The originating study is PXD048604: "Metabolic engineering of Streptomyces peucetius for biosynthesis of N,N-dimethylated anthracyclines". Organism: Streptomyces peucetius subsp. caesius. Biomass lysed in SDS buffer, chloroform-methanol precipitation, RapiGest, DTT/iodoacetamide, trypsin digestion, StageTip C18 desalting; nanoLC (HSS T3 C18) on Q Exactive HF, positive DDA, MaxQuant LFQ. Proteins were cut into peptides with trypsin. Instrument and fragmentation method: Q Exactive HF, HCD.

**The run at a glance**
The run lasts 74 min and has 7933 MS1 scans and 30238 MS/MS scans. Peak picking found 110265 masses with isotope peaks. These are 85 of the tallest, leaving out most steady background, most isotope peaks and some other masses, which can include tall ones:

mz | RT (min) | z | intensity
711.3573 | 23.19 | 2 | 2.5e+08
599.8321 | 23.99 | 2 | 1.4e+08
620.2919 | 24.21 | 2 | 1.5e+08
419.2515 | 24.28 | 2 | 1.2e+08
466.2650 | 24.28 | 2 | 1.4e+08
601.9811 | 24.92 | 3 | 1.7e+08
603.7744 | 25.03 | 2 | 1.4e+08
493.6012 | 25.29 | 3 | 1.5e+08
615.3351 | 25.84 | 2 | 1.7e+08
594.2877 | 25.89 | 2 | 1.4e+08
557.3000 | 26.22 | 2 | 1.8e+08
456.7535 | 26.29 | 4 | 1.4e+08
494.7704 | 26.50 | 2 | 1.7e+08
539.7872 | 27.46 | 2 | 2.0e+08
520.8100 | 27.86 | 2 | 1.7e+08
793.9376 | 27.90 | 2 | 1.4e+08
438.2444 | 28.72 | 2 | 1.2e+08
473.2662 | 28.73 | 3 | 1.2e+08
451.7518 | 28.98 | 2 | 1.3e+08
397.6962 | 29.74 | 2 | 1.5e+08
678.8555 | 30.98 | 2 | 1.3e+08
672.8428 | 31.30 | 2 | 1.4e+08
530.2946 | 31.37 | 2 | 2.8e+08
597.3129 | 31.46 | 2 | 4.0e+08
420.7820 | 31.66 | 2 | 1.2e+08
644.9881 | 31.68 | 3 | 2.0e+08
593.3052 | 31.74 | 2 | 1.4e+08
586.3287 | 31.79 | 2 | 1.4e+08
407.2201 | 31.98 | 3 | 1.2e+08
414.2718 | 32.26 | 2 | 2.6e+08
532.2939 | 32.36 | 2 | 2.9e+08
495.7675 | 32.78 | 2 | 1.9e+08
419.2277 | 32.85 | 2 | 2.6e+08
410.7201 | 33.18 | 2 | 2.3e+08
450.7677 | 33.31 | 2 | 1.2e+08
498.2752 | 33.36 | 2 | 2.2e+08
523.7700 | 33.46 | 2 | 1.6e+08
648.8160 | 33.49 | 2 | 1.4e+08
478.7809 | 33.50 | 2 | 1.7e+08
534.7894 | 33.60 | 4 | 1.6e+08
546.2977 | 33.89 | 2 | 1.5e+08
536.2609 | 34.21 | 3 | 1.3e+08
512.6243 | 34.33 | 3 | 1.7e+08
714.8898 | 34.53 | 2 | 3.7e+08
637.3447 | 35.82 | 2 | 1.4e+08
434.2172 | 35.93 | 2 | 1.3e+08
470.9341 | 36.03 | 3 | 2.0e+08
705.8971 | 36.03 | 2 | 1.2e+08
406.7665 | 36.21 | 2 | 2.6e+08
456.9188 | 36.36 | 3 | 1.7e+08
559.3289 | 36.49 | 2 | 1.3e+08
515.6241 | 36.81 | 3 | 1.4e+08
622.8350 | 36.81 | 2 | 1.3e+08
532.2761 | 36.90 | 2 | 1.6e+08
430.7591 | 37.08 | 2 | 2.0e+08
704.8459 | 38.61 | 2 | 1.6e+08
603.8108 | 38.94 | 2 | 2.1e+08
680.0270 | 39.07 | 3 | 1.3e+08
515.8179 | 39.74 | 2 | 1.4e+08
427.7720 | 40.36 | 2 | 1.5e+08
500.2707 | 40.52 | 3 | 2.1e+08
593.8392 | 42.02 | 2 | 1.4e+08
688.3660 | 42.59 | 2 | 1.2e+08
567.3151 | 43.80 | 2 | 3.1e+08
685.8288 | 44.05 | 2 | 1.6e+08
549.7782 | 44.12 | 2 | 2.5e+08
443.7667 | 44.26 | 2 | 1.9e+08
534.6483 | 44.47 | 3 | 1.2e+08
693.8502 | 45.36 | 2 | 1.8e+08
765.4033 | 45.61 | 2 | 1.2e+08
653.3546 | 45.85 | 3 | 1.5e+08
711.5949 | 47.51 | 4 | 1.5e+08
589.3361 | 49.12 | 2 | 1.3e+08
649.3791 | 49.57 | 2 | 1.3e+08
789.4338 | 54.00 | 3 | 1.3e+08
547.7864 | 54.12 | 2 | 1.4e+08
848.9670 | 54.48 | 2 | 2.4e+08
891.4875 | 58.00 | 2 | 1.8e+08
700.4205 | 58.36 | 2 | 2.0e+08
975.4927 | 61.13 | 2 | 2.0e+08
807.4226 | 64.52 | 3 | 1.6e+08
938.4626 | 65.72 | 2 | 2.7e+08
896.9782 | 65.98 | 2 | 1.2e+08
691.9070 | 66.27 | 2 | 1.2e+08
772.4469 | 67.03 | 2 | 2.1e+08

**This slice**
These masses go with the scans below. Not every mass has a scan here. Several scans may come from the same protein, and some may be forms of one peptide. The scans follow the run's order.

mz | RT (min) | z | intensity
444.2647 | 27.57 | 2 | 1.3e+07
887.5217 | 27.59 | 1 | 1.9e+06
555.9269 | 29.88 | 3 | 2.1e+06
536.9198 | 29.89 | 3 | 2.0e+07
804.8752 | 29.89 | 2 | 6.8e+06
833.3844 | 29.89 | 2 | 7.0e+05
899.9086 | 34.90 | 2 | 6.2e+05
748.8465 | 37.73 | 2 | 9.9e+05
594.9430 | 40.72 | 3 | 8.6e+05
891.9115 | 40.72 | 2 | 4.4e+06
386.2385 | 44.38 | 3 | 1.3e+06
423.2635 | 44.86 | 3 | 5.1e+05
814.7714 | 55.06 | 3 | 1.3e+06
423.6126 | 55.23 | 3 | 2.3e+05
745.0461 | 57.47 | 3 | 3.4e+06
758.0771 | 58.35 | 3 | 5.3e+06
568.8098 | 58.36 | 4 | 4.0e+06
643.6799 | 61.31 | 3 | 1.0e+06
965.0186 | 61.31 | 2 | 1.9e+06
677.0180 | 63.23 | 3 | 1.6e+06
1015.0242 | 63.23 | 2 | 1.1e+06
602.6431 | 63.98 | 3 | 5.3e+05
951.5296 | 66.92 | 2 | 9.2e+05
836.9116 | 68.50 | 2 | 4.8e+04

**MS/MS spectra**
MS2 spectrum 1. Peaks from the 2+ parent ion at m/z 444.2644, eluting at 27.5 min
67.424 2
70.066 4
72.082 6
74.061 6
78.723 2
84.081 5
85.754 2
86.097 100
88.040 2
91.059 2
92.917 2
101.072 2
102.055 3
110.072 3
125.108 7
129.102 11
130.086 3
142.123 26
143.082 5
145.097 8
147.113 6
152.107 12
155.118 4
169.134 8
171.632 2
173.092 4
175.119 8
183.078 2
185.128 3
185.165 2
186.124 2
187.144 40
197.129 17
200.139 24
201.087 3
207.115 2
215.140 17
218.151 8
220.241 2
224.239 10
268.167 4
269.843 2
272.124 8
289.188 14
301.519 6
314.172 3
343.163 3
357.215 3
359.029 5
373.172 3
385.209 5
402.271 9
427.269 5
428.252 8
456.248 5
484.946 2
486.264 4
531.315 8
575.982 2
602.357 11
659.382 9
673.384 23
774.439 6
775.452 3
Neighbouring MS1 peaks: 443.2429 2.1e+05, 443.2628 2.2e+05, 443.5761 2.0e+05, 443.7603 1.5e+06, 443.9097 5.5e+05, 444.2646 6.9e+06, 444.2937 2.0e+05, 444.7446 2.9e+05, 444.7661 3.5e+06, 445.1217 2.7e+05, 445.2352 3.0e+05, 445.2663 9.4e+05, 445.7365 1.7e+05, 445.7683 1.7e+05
What each peak is:
| m/z | ion |
|---|---|
| 147.113 | y1 |
| 218.151 | y2 |
| 289.188 | y3 |
| 402.271 | y4 |
| 531.315 | y5 |
| 602.357 | y6 |
| 673.384 | y7 |
| 774.439 | y8 |
| 215.140 | b2 |
| 357.215 | b4 |
| 129.102 | y1-H2O |
| 130.086 | y1-NH3 |
| 200.139 | y2-H2O |
| 197.129 | b2-H2O |
| 268.167 | b3-H2O |
| 187.144 | a2 |
| 143.082 | internal-AA |
| 145.097 | internal-TA-CO |
| 173.092 | internal-TA |
| 183.078 | internal-AE-H2O |
| 185.128 | internal-IA |
| 201.087 | internal-AE |
| 272.124 | internal-AAE |
| 314.172 | internal-AEI |
| 373.172 | internal-TAAE |
| 385.209 | internal-AAEI |
| 74.061 | imm T |
| 84.081 | imm K-NH3 |
| 86.097 | imm L/I |
| 102.055 | imm E |
Leading candidate: LTAAEIAAK 99%

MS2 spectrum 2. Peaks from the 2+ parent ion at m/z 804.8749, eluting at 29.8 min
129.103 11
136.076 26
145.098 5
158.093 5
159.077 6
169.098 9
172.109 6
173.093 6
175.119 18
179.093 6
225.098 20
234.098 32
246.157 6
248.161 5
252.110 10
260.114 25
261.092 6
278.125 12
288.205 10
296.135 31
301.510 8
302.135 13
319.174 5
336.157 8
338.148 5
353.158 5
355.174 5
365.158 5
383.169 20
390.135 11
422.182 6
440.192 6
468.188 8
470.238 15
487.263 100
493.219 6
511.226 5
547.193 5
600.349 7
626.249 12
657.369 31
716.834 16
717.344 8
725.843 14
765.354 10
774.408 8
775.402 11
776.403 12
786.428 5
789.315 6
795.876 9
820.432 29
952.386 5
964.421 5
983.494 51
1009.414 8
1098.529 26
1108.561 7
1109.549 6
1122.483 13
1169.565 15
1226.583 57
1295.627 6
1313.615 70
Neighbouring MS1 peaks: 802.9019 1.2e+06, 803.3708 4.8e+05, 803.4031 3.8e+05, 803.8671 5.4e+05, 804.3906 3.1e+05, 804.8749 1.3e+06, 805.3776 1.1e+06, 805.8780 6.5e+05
What each peak is:
| m/z | ion |
|---|---|
| 175.119 | y1 |
| 319.174 | y3 |
| 487.263 | y5 |
| 600.349 | y6 |
| 657.369 | y7 |
| 820.432 | y8 |
| 983.494 | y9 |
| 1098.529 | y10 |
| 1169.565 | y11 |
| 1226.583 | y12 |
| 1313.615 | y13 |
| 725.843 | y14^2 |
| 159.077 | b2 |
| 296.135 | b3 |
| 383.169 | b4 |
| 440.192 | b5 |
| 511.226 | b6 |
| 626.249 | b7 |
| 789.315 | b8 |
| 952.386 | b9 |
| 1009.414 | b10 |
| 1122.483 | b11 |
| 158.093 | y1-NH3 |
| 470.238 | y5-NH3 |
| 1295.627 | y13-H2O |
| 716.834 | y14-H2O^2 |
| 278.125 | b3-H2O |
| 365.158 | b4-H2O |
| 422.182 | b5-H2O |
| 493.219 | b6-H2O |
| 355.174 | a4 |
| 795.876 | p-H2O^2 |
| 169.098 | internal-PA |
| 225.098 | internal-HS |
| 353.158 | internal-HSGA |
| 136.076 | imm Y |
Leading candidate: GTHSGADYYGIPASGR 99%

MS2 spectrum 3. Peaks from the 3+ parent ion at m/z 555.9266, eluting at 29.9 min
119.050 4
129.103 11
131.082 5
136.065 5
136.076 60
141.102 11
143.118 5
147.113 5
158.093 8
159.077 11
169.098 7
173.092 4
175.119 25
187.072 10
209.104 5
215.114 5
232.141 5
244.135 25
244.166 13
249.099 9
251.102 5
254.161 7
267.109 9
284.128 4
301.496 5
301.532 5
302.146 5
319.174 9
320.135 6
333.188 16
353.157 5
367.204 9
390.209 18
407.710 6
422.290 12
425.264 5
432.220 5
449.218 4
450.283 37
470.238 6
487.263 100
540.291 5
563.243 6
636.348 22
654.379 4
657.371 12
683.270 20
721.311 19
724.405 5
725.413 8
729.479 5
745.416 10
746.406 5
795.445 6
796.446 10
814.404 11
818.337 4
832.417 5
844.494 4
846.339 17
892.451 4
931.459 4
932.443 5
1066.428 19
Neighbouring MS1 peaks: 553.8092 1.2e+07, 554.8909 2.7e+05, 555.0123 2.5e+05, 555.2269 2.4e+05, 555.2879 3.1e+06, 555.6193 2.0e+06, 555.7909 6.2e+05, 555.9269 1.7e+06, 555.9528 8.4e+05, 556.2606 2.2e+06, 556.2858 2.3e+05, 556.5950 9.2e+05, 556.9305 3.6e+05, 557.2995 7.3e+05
Relative to scan 2, this peptide measures about 57.02 Da heavier. The peaks in common include scan 2's b2, y1, y3, y5 and y7. Moved by the same mass: scan 2's b3 to 353.157, b7 to 683.270, b8 to 846.339, b10 to 1066.428.
What each peak is:
| m/z | ion |
|---|---|
| 175.119 | y1 |
| 232.141 | y2 |
| 319.174 | y3 |
| 390.209 | y4 |
| 487.263 | y5 |
| 244.135 | y5^2 |
| 657.371 | y7 |
| 159.077 | b2 |
| 353.157 | b3 |
| 683.270 | b7 |
| 846.339 | b8 |
| 1066.428 | b10 |
| 158.093 | y1-NH3 |
| 215.114 | y2-NH3 |
| 302.146 | y3-NH3 |
| 470.238 | y5-NH3 |
| 131.082 | a2 |
| 141.102 | internal-PA-CO |
| 169.098 | internal-PA |
| 187.072 | internal-AD |
| 136.076 | imm Y |
Leading candidate: GTH[+57.0215]SGADYYGIPASGR 50%; else [+57.0215]-GTHSGADYYGIPASGR 35%; else another sequence or form 15%
The peaks do not settle the modification site.

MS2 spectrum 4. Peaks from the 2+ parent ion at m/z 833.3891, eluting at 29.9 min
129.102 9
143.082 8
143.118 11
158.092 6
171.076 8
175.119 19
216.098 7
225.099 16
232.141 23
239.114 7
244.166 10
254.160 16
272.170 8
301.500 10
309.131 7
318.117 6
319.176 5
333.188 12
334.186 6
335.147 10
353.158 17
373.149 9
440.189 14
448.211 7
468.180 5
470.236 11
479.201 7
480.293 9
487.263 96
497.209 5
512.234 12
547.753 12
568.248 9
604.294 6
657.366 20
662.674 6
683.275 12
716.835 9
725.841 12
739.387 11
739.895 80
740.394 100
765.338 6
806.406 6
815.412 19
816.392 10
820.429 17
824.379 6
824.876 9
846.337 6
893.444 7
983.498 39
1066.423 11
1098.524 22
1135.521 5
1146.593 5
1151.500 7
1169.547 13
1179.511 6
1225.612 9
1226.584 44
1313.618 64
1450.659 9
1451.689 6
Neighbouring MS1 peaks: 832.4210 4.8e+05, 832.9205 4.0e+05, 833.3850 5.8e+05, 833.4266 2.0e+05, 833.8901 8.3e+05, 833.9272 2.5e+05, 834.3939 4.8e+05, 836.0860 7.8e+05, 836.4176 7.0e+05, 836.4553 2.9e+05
Relative to scan 2, the neutral mass is about 57.03 Da heavier. Recurring here: that scan's y7, y8, y9, y10, y11, y12, y13 and y14^2. Moved by the same mass: that scan's b3 to 353.158, b4 to 440.189, b5 to 497.209, b6 to 568.248, b7 to 683.275.
What each peak is:
| m/z | ion |
|---|---|
| 175.119 | y1 |
| 232.141 | y2 |
| 319.176 | y3 |
| 487.263 | y5 |
| 657.366 | y7 |
| 820.429 | y8 |
| 983.498 | y9 |
| 1098.524 | y10 |
| 1169.547 | y11 |
| 1226.584 | y12 |
| 1313.618 | y13 |
| 1450.659 | y14 |
| 725.841 | y14^2 |
| 216.098 | b2 |
| 353.158 | b3 |
| 440.189 | b4 |
| 497.209 | b5 |
| 568.248 | b6 |
| 683.275 | b7 |
| 846.337 | b8 |
| 1066.423 | b10 |
| 1179.511 | b11 |
| 158.092 | y1-NH3 |
| 470.236 | y5-NH3 |
| 716.835 | y14-H2O^2 |
| 335.147 | b3-H2O |
| 479.201 | b5-H2O |
| 824.379 | p-H2O^2 |
| 824.876 | p-NH3^2 |
| 225.099 | internal-HS |
| 239.114 | internal-TH |
Leading candidate: [+57.0215]-GTHSGADYYGIPASGR 70%; else another sequence or form 30%

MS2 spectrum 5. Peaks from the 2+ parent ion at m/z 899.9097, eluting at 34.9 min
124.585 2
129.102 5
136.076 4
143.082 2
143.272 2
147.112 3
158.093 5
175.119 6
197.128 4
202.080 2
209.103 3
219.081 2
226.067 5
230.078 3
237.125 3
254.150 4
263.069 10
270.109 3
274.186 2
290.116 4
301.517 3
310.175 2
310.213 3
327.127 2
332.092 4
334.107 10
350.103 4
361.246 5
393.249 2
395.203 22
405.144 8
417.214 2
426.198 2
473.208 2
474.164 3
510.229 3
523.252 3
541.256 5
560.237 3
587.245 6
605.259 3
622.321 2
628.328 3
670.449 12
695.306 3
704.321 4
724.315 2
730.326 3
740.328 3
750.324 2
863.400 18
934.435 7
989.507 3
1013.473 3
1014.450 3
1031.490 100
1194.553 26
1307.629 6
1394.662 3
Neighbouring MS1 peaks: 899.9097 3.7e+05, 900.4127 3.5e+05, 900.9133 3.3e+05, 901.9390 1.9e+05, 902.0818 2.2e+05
What each peak is:
| m/z | ion |
|---|---|
| 175.119 | y1 |
| 395.203 | y3 |
| 510.229 | y4 |
| 695.306 | y6 |
| 863.400 | y8 |
| 934.435 | y9 |
| 1031.490 | y10 |
| 1194.553 | y11 |
| 1307.629 | y12 |
| 1394.662 | y13 |
| 143.082 | b2 |
| 290.116 | b3 |
| 405.144 | b4 |
| 605.259 | b6 |
| 158.093 | y1-NH3 |
| 1013.473 | y10-H2O |
| 474.164 | b5-H2O |
| 587.245 | b6-H2O |
| 704.321 | b7-CH4SO |
| 219.081 | internal-AM[+15.9949] |
| 263.069 | internal-M[+15.9949]D |
| 332.092 | internal-M[+15.9949]DS-H2O |
| 334.107 | internal-AM[+15.9949]D |
| 350.103 | internal-M[+15.9949]DS |
| 136.076 | imm Y |
Leading candidate: AAM[+15.9949]DSLYPAPAGQDGYR 99%

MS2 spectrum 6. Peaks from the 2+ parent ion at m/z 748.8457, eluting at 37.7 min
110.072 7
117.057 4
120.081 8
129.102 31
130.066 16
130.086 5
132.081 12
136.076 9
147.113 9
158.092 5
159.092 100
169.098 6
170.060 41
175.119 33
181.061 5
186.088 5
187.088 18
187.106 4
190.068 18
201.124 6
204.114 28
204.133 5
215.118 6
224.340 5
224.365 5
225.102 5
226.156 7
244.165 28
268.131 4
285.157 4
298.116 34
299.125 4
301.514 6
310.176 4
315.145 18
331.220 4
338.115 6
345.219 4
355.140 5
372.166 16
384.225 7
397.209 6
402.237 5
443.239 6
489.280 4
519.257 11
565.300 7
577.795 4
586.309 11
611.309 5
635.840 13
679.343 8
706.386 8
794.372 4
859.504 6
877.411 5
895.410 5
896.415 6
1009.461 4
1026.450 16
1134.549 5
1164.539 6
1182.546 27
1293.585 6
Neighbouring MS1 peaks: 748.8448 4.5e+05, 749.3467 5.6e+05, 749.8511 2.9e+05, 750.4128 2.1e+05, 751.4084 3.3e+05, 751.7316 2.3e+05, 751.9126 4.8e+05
What each peak is:
| m/z | ion |
|---|---|
| 147.113 | y1 |
| 244.165 | y2 |
| 345.219 | y3 |
| 402.237 | y4 |
| 565.300 | y5 |
| 679.343 | y6 |
| 794.372 | y7 |
| 895.410 | y8 |
| 1026.450 | y9 |
| 1182.546 | y11 |
| 315.145 | b2 |
| 372.166 | b3 |
| 129.102 | y1-H2O |
| 130.086 | y1-NH3 |
| 226.156 | y2-H2O |
| 384.225 | y4-H2O |
| 877.411 | y8-H2O |
| 1164.539 | y11-H2O |
| 1293.585 | y12-NH3 |
| 298.116 | b2-NH3 |
| 355.140 | b3-NH3 |
| 158.092 | internal-QG-CO |
| 186.088 | internal-QG |
| 285.157 | internal-QGV |
| 136.076 | imm Y |
| 159.092 | imm W |
Leading candidate: WQGVMTDNYGTPK 99%

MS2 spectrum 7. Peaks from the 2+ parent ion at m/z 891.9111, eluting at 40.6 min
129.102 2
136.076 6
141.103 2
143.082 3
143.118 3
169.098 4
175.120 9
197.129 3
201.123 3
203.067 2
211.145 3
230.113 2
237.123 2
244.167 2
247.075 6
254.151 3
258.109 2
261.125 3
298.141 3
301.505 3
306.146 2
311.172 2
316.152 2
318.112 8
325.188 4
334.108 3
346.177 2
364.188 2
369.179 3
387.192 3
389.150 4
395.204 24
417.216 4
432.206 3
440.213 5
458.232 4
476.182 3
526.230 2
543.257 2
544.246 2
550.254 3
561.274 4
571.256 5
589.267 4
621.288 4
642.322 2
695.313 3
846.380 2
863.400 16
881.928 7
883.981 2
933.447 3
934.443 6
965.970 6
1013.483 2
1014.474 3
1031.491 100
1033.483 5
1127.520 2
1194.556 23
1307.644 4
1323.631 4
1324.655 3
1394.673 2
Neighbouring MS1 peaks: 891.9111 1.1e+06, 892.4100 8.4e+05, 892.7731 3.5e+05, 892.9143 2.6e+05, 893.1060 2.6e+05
Against scan 5, the neutral mass is about 16.00 Da lighter. The peaks in common include that scan's y3, y6, y8, y9, y10, y11, y12 and y13. Moved by the same mass: scan 5's b4 to 389.150, b6 to 589.267.
What each peak is:
| m/z | ion |
|---|---|
| 175.120 | y1 |
| 395.204 | y3 |
| 695.313 | y6 |
| 863.400 | y8 |
| 432.206 | y8^2 |
| 934.443 | y9 |
| 1031.491 | y10 |
| 1194.556 | y11 |
| 1307.644 | y12 |
| 1394.673 | y13 |
| 143.082 | b2 |
| 389.150 | b4 |
| 476.182 | b5 |
| 589.267 | b6 |
| 846.380 | y8-NH3 |
| 1013.483 | y10-H2O |
| 1014.474 | y10-NH3 |
| 571.256 | b6-H2O |
| 1127.520 | b12-H2O |
| 561.274 | a6 |
| 141.103 | internal-PA-CO |
| 169.098 | internal-PA |
| 201.123 | internal-SL |
| 203.067 | internal-DS |
| 247.075 | internal-MD |
| 261.125 | internal-YP |
| 298.141 | internal-DSL-H2O |
| 316.152 | internal-DSL |
| 318.112 | internal-AMD |
| 334.108 | internal-MDS |
| 346.177 | internal-SLY-H2O |
| 364.188 | internal-SLY |
| 526.230 | internal-PAGQDG |
| 136.076 | imm Y |
Leading candidate: AAMDSLYPAPAGQDGYR 99%

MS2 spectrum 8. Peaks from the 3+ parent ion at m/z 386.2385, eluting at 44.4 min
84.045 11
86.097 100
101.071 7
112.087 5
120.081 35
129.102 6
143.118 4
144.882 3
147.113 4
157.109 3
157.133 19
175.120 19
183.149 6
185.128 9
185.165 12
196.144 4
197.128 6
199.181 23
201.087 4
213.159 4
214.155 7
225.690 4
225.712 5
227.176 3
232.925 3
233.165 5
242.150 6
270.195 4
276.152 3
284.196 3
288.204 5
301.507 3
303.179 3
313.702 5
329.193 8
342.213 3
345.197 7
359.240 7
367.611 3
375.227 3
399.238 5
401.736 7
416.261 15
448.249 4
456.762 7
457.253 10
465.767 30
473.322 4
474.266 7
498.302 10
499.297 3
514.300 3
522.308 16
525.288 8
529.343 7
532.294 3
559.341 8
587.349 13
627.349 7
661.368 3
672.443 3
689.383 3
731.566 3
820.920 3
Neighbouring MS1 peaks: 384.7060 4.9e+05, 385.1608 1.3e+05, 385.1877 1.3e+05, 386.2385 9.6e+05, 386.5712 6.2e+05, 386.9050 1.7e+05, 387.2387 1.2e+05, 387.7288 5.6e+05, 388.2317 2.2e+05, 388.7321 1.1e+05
What each peak is:
| m/z | ion |
|---|---|
| 175.120 | y1 |
| 329.193 | y3 |
| 689.383 | y6 |
| 345.197 | y6^2 |
| 401.736 | y7^2 |
| 465.767 | y8^2 |
| 522.308 | y9^2 |
| 227.176 | b2 |
| 157.109 | y1-H2O |
| 525.288 | y5-NH3 |
| 457.253 | y8-NH3^2 |
| 199.181 | a2 |
| 214.155 | internal-LQ-CO |
| 242.150 | internal-LQ |
| 84.045 | imm Q-NH3 |
| 86.097 | imm L/I |
| 101.071 | imm Q |
| 112.087 | imm R-NH3 |
| 120.081 | imm F |
Leading candidate: LLQLFGRPGR 99%

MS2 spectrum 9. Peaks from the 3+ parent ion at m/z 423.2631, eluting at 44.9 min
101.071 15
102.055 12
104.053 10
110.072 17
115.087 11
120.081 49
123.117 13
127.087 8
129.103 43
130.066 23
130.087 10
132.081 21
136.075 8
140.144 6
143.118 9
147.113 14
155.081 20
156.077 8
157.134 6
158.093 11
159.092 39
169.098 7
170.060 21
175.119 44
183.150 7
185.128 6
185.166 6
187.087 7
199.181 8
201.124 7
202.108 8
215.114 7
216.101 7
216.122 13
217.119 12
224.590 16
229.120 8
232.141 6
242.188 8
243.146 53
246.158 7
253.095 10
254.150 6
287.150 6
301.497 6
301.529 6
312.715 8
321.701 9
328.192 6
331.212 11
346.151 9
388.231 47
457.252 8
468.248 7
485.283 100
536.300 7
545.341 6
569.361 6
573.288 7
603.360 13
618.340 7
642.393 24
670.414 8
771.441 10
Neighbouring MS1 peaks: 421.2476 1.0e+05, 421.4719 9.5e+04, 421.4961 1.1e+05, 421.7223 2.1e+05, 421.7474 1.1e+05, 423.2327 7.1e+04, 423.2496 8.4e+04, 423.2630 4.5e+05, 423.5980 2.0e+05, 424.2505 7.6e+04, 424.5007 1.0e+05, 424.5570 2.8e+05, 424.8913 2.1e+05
What each peak is:
| m/z | ion |
|---|---|
| 175.119 | y1 |
| 232.141 | y2 |
| 331.212 | y3 |
| 388.231 | y4 |
| 485.283 | y5 |
| 243.146 | y5^2 |
| 242.188 | b2 |
| 569.361 | b5 |
| 670.414 | b6 |
| 158.093 | y1-NH3 |
| 215.114 | y2-NH3 |
| 254.150 | internal-PGV |
Leading candidate: LKDLVTLPGVGR 98%

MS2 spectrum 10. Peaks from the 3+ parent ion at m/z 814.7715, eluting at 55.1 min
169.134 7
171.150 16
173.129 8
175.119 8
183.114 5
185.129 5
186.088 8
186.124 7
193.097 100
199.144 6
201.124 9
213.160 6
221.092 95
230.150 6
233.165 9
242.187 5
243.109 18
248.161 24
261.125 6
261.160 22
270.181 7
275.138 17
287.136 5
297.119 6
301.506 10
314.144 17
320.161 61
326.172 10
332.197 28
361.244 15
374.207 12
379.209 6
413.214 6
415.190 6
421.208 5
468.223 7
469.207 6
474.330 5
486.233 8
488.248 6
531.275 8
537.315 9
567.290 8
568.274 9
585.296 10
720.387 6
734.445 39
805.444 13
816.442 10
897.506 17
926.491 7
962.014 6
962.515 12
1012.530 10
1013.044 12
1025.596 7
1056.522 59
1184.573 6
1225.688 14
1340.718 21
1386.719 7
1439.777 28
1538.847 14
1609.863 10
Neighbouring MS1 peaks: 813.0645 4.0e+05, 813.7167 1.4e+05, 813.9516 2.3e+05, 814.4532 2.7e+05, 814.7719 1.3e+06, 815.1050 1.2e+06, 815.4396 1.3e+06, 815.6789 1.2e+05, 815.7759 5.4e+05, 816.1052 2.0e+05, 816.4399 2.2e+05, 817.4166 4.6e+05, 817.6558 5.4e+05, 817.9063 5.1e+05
What each peak is:
| m/z | ion |
|---|---|
| 248.161 | y2 |
| 361.244 | y3 |
| 474.330 | y4 |
| 734.445 | y6 |
| 897.506 | y7 |
| 1025.596 | y8 |
| 1225.688 | y10 |
| 1340.718 | y11 |
| 1439.777 | y12 |
| 720.387 | y12^2 |
| 1538.847 | y13 |
| 805.444 | y14^2 |
| 926.491 | y16^2 |
| 962.014 | y17^2 |
| 1012.530 | y18^2 |
| 221.092 | b2 |
| 320.161 | b3 |
| 230.150 | y2-H2O |
| 193.097 | a2 |
| 171.150 | internal-VV-CO |
| 173.129 | internal-VT-CO |
| 183.114 | internal-VT-H2O |
| 186.088 | internal-AN |
| 199.144 | internal-VV |
| 201.124 | internal-VT |
| 243.109 | internal-NQ |
| 261.125 | internal-YP |
| 270.181 | internal-AVV |
| 287.136 | internal-TAN |
| 314.144 | internal-ANQ |
| 374.207 | internal-PYL |
| 413.214 | internal-NQAV |
| 415.190 | internal-TANQ |
| 421.208 | internal-EKY |
| 962.515 | y17^2 13C |
Leading candidate: GYVVTANQAVVDAEKYPYLITK 99%

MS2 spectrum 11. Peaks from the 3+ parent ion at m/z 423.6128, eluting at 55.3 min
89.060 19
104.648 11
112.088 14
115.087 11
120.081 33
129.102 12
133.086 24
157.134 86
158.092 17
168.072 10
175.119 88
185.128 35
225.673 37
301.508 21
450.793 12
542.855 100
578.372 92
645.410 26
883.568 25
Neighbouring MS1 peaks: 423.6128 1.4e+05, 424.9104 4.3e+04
What each peak is:
| m/z | ion |
|---|---|
| 175.119 | y1 |
| 645.410 | y5 |
| 450.793 | y7^2 |
| 542.855 | y9^2 |
| 578.372 | y10^2 |
| 185.128 | b2 |
| 158.092 | y1-NH3 |
| 157.134 | a2 |
| 112.088 | imm R-NH3 |
| 120.081 | imm F |
Leading candidate: LAALVRPFLLR 95%

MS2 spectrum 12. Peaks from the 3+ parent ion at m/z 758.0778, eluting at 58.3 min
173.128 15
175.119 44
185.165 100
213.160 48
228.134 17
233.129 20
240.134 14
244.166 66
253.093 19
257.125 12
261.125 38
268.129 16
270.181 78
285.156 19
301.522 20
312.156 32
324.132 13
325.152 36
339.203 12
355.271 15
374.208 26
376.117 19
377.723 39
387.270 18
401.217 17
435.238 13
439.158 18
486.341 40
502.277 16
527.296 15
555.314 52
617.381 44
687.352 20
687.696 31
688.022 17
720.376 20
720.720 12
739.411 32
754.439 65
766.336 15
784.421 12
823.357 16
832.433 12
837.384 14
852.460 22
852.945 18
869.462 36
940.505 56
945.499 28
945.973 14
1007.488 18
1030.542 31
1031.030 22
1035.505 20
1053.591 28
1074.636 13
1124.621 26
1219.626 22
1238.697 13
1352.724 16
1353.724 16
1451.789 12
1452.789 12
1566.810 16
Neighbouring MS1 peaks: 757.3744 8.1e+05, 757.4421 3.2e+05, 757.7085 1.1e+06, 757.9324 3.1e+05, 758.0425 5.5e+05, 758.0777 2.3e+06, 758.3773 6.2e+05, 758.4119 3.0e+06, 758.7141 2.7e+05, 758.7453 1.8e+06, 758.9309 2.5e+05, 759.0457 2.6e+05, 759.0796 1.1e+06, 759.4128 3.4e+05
What each peak is:
| m/z | ion |
|---|---|
| 175.119 | y1 |
| 387.270 | y3 |
| 486.341 | y4 |
| 617.381 | y5 |
| 754.439 | y6 |
| 377.723 | y6^2 |
| 869.462 | y7 |
| 435.238 | y7^2 |
| 940.505 | y8 |
| 1053.591 | y9 |
| 527.296 | y9^2 |
| 1124.621 | y10 |
| 1352.724 | y12 |
| 1451.789 | y13 |
| 1566.810 | y14 |
| 852.460 | y15^2 |
| 945.499 | y17^2 |
| 1030.542 | y19^2 |
| 720.376 | y20^3 |
| 213.160 | b2 |
| 270.181 | b3 |
| 1035.505 | b10 |
| 1219.626 | b12 |
| 185.165 | a2 |
| 228.134 | internal-GIG |
| 253.093 | internal-HD |
| 324.132 | internal-GEH |
| 439.158 | internal-GEHD |
| 1353.724 | y12 13C |
| 1452.789 | y13 13C |
Leading candidate: IVGIGEHDVDLALADHMVVLR 99%

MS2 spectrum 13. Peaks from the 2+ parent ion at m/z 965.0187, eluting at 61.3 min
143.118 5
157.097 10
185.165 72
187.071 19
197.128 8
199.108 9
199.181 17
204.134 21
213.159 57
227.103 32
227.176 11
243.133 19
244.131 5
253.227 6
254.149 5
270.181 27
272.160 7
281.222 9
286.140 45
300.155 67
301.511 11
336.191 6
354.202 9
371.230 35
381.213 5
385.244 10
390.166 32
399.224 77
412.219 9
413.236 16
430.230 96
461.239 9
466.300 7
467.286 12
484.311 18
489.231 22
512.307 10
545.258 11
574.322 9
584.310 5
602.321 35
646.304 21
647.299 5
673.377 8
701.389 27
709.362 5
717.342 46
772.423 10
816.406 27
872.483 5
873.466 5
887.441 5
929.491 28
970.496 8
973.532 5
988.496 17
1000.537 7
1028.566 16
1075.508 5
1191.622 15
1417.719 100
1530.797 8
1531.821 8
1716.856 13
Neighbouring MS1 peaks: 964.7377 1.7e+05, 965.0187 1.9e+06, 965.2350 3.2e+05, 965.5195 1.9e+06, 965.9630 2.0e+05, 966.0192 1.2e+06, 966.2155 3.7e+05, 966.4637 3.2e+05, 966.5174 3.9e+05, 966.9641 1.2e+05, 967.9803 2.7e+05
What each peak is:
| m/z | ion |
|---|---|
| 204.134 | y2 |
| 430.230 | y4 |
| 545.258 | y5 |
| 646.304 | y6 |
| 717.342 | y7 |
| 816.406 | y8 |
| 929.491 | y9 |
| 1028.566 | y10 |
| 1191.622 | y11 |
| 1417.719 | y13 |
| 709.362 | y13^2 |
| 1530.797 | y14 |
| 1716.856 | y16 |
| 213.159 | b2 |
| 270.181 | b3 |
| 399.224 | b4 |
| 512.307 | b5 |
| 1000.537 | b9 |
| 412.219 | y4-H2O |
| 381.213 | b4-H2O |
| 185.165 | a2 |
| 371.230 | a4 |
| 484.311 | a5 |
| 157.097 | internal-VG |
| 187.071 | internal-GE |
| 199.108 | internal-PE-CO |
| 227.103 | internal-PE |
| 243.133 | internal-EL |
| 254.149 | internal-VAT-H2O |
| 272.160 | internal-VAT |
| 286.140 | internal-VGE |
| 300.155 | internal-GEL |
| 385.244 | internal-LVAT |
| 390.166 | internal-PEY |
| 489.231 | internal-PEYV |
| 602.321 | internal-PEYVL |
| 701.389 | internal-PEYVLV |
Leading candidate: IVGELPEYVLVATDPEGK 99%

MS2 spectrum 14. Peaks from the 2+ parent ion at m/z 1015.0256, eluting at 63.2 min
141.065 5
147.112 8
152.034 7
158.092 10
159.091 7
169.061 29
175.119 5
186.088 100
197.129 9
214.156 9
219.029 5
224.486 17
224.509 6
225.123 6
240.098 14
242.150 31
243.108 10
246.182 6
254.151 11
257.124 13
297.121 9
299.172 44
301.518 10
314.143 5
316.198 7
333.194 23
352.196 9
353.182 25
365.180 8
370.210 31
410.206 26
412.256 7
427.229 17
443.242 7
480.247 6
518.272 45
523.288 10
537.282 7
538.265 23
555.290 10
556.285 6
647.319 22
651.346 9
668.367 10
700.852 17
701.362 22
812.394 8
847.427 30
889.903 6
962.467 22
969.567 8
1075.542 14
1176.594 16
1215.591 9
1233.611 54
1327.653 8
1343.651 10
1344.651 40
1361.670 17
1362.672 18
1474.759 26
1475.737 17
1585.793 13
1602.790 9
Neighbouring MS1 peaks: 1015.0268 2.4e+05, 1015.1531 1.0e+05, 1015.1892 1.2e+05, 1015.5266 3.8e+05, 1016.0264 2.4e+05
What each peak is:
| m/z | ion |
|---|---|
| 147.112 | y1 |
| 333.194 | y2 |
| 518.272 | y4 |
| 647.319 | y5 |
| 847.427 | y7 |
| 962.467 | y8 |
| 1075.542 | y9 |
| 538.265 | y9^2 |
| 1176.594 | y10 |
| 1233.611 | y11 |
| 1361.670 | y12 |
| 1474.759 | y13 |
| 1602.790 | y14 |
| 186.088 | b2 |
| 299.172 | b3 |
| 427.229 | b4 |
| 555.290 | b5 |
| 668.367 | b6 |
| 443.242 | y3-H2O |
| 1215.591 | y11-H2O |
| 1343.651 | y12-H2O |
| 1344.651 | y12-NH3 |
| 1585.793 | y14-NH3 |
| 169.061 | b2-NH3 |
| 410.206 | b4-NH3 |
| 537.282 | b5-H2O |
| 651.346 | b6-NH3 |
| 158.092 | a2 |
| 214.156 | internal-QL-CO |
| 242.150 | internal-QL |
| 257.124 | internal-QQ |
| 370.210 | internal-QLQ |
| 159.091 | imm W |
| 1362.672 | y12 13C |
Leading candidate: GQLQQIQGTIDSLEGQWK 99%

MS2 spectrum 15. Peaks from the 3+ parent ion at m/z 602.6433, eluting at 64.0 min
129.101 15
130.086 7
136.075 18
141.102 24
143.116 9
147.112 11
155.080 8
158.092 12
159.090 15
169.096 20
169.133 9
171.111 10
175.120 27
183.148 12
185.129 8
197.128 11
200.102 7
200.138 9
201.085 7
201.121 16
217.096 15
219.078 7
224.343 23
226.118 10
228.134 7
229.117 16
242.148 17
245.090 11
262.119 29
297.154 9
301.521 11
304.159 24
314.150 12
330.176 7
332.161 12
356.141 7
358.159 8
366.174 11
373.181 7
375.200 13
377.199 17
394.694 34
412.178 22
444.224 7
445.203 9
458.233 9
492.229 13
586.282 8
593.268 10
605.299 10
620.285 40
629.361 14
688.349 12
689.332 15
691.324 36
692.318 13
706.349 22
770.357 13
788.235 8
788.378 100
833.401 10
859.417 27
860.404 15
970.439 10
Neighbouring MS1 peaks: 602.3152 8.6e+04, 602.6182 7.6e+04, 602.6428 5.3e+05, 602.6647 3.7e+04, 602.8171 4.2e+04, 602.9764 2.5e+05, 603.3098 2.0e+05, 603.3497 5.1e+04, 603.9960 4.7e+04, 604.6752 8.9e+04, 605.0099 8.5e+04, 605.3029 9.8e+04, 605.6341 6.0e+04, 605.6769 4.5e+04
What each peak is:
| m/z | ion |
|---|---|
| 147.112 | y1 |
| 377.199 | y3 |
| 492.229 | y4 |
| 620.285 | y6 |
| 691.324 | y7 |
| 788.378 | y8 |
| 394.694 | y8^2 |
| 859.417 | y9 |
| 262.119 | b2 |
| 375.200 | b3 |
| 593.268 | b5 |
| 706.349 | b6 |
| 129.101 | y1-H2O |
| 130.086 | y1-NH3 |
| 770.357 | y8-H2O |
| 970.439 | y10-NH3 |
| 245.090 | b2-NH3 |
| 444.224 | b4-H2O |
| 445.203 | b4-NH3 |
| 688.349 | b6-H2O |
| 689.332 | b6-NH3 |
| 141.102 | internal-AP-CO |
| 169.096 | internal-AP |
| 200.102 | internal-QA |
| 200.138 | internal-NL-CO |
| 201.121 | internal-LS |
| 219.078 | internal-SM |
| 226.118 | internal-PAG |
| 228.134 | internal-NL |
| 242.148 | internal-LQ |
| 297.154 | internal-QAP |
| 314.150 | internal-LSM-H2O |
| 332.161 | internal-LSM |
| 412.178 | internal-PAGAD |
Leading candidate: FNLSMLLQAPAGADTEK 99%

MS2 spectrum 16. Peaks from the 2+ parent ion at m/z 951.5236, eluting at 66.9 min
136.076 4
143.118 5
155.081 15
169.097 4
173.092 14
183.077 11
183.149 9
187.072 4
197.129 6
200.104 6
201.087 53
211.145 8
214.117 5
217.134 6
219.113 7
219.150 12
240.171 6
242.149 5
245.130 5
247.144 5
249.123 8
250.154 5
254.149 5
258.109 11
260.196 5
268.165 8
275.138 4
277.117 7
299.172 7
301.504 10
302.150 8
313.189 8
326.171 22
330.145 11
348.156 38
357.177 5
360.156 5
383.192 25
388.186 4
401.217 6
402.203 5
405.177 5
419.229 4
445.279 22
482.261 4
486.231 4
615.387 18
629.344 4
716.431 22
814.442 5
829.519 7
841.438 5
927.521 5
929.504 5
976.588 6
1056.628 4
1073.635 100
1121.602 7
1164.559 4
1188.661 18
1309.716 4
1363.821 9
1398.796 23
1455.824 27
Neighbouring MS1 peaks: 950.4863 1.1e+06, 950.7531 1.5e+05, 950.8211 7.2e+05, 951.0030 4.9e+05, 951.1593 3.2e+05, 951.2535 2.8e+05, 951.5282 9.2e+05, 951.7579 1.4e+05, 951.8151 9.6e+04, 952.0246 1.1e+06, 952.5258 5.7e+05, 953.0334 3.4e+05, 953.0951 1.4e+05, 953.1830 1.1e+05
What each peak is:
| m/z | ion |
|---|---|
| 260.196 | y2 |
| 445.279 | y4 |
| 615.387 | y6 |
| 716.431 | y7 |
| 829.519 | y8 |
| 976.588 | y9 |
| 1073.635 | y10 |
| 1188.661 | y11 |
| 1398.796 | y13 |
| 1455.824 | y14 |
| 201.087 | b2 |
| 348.156 | b3 |
| 183.077 | b2-H2O |
| 330.145 | b3-H2O |
| 486.231 | b5-H2O |
| 173.092 | a2 |
| 155.081 | internal-GP |
| 183.149 | internal-PL-CO |
| 211.145 | internal-PL |
| 217.134 | internal-PF-CO |
| 219.113 | internal-AF |
| 219.150 | internal-FV-CO |
| 242.149 | internal-QL |
| 245.130 | internal-PF |
| 247.144 | internal-FV |
| 254.149 | internal-VGP |
| 268.165 | internal-GPL |
| 299.172 | internal-IGQ |
| 326.171 | internal-PLD |
| 360.156 | internal-DPF |
| 383.192 | internal-GPLD |
| 401.217 | internal-FVGP |
| 419.229 | internal-FLTG |
Leading candidate: EAFVGPLDPFLTGIGQLK 99%

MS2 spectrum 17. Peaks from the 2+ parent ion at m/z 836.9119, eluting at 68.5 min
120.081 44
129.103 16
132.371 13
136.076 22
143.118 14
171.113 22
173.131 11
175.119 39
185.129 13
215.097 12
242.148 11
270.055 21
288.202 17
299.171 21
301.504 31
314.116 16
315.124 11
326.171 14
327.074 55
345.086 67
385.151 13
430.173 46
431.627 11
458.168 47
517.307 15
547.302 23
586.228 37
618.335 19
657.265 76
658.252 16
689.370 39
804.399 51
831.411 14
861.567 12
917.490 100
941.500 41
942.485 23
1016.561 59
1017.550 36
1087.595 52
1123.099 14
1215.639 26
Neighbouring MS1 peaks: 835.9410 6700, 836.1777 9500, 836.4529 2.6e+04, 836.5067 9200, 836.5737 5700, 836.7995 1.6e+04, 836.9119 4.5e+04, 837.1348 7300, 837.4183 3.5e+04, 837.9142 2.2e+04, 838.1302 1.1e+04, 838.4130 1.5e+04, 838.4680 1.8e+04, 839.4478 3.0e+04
What each peak is:
| m/z | ion |
|---|---|
| 175.119 | y1 |
| 288.202 | y2 |
| 547.302 | y4 |
| 618.335 | y5 |
| 689.370 | y6 |
| 804.399 | y7 |
| 917.490 | y8 |
| 1016.561 | y9 |
| 1087.595 | y10 |
| 1215.639 | y11 |
| 345.086 | b4 |
| 458.168 | b5 |
| 586.228 | b6 |
| 657.265 | b7 |
| 270.055 | b3-H2O |
| 327.074 | b4-H2O |
| 430.173 | a5 |
| 143.118 | internal-GL-CO |
| 171.113 | internal-GL |
| 242.148 | internal-LQ |
| 299.171 | internal-GLQ |
Leading candidate: C[+39.9949]GSGLQAVLDAAMQIR 70%; else another sequence or form 30%

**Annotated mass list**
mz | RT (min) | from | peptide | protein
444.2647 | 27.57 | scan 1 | LTAAEIAAK | -
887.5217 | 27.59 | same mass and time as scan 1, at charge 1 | LTAAEIAAK | -
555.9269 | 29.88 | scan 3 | GTH[+57.0215]SGADYYGIPASGR (site uncertain) | -
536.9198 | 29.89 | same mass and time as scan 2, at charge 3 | GTHSGADYYGIPASGR | -
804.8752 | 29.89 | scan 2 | GTHSGADYYGIPASGR | -
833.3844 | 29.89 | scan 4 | [+57.0215]-GTHSGADYYGIPASGR (uncertain) | -
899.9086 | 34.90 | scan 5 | AAM[+15.9949]DSLYPAPAGQDGYR | -
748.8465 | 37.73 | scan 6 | WQGVMTDNYGTPK | argD
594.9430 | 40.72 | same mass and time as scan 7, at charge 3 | AAMDSLYPAPAGQDGYR | -
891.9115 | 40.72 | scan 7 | AAMDSLYPAPAGQDGYR | -
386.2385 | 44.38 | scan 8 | LLQLFGRPGR | argD
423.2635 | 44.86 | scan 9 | LKDLVTLPGVGR | -
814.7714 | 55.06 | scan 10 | GYVVTANQAVVDAEKYPYLITK | -
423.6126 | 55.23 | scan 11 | LAALVRPFLLR | -
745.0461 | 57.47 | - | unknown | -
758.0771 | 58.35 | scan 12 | IVGIGEHDVDLALADHMVVLR | -
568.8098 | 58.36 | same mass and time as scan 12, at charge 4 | IVGIGEHDVDLALADHMVVLR | -
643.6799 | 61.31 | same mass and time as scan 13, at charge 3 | IVGELPEYVLVATDPEGK | -
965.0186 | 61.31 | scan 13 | IVGELPEYVLVATDPEGK | -
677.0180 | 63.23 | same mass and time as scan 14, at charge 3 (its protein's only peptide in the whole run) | GQLQQIQGTIDSLEGQWK | WXG100 family type VII secretion target (A0ABY6ICM5) (rests on one peptide)
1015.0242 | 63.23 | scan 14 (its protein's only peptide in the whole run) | GQLQQIQGTIDSLEGQWK | WXG100 family type VII secretion target (A0ABY6ICM5) (rests on one peptide)
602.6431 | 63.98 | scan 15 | FNLSMLLQAPAGADTEK | -
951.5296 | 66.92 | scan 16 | EAFVGPLDPFLTGIGQLK | -
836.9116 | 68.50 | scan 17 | C[+39.9949]GSGLQAVLDAAMQIR (uncertain) | -

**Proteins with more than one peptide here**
- Scans 6 and 8: 2 peptides of Acetylornithine aminotransferase (argD, A0ABY6I2F2). These scans cover residues 13-25 and 93-102 of its 401 residues.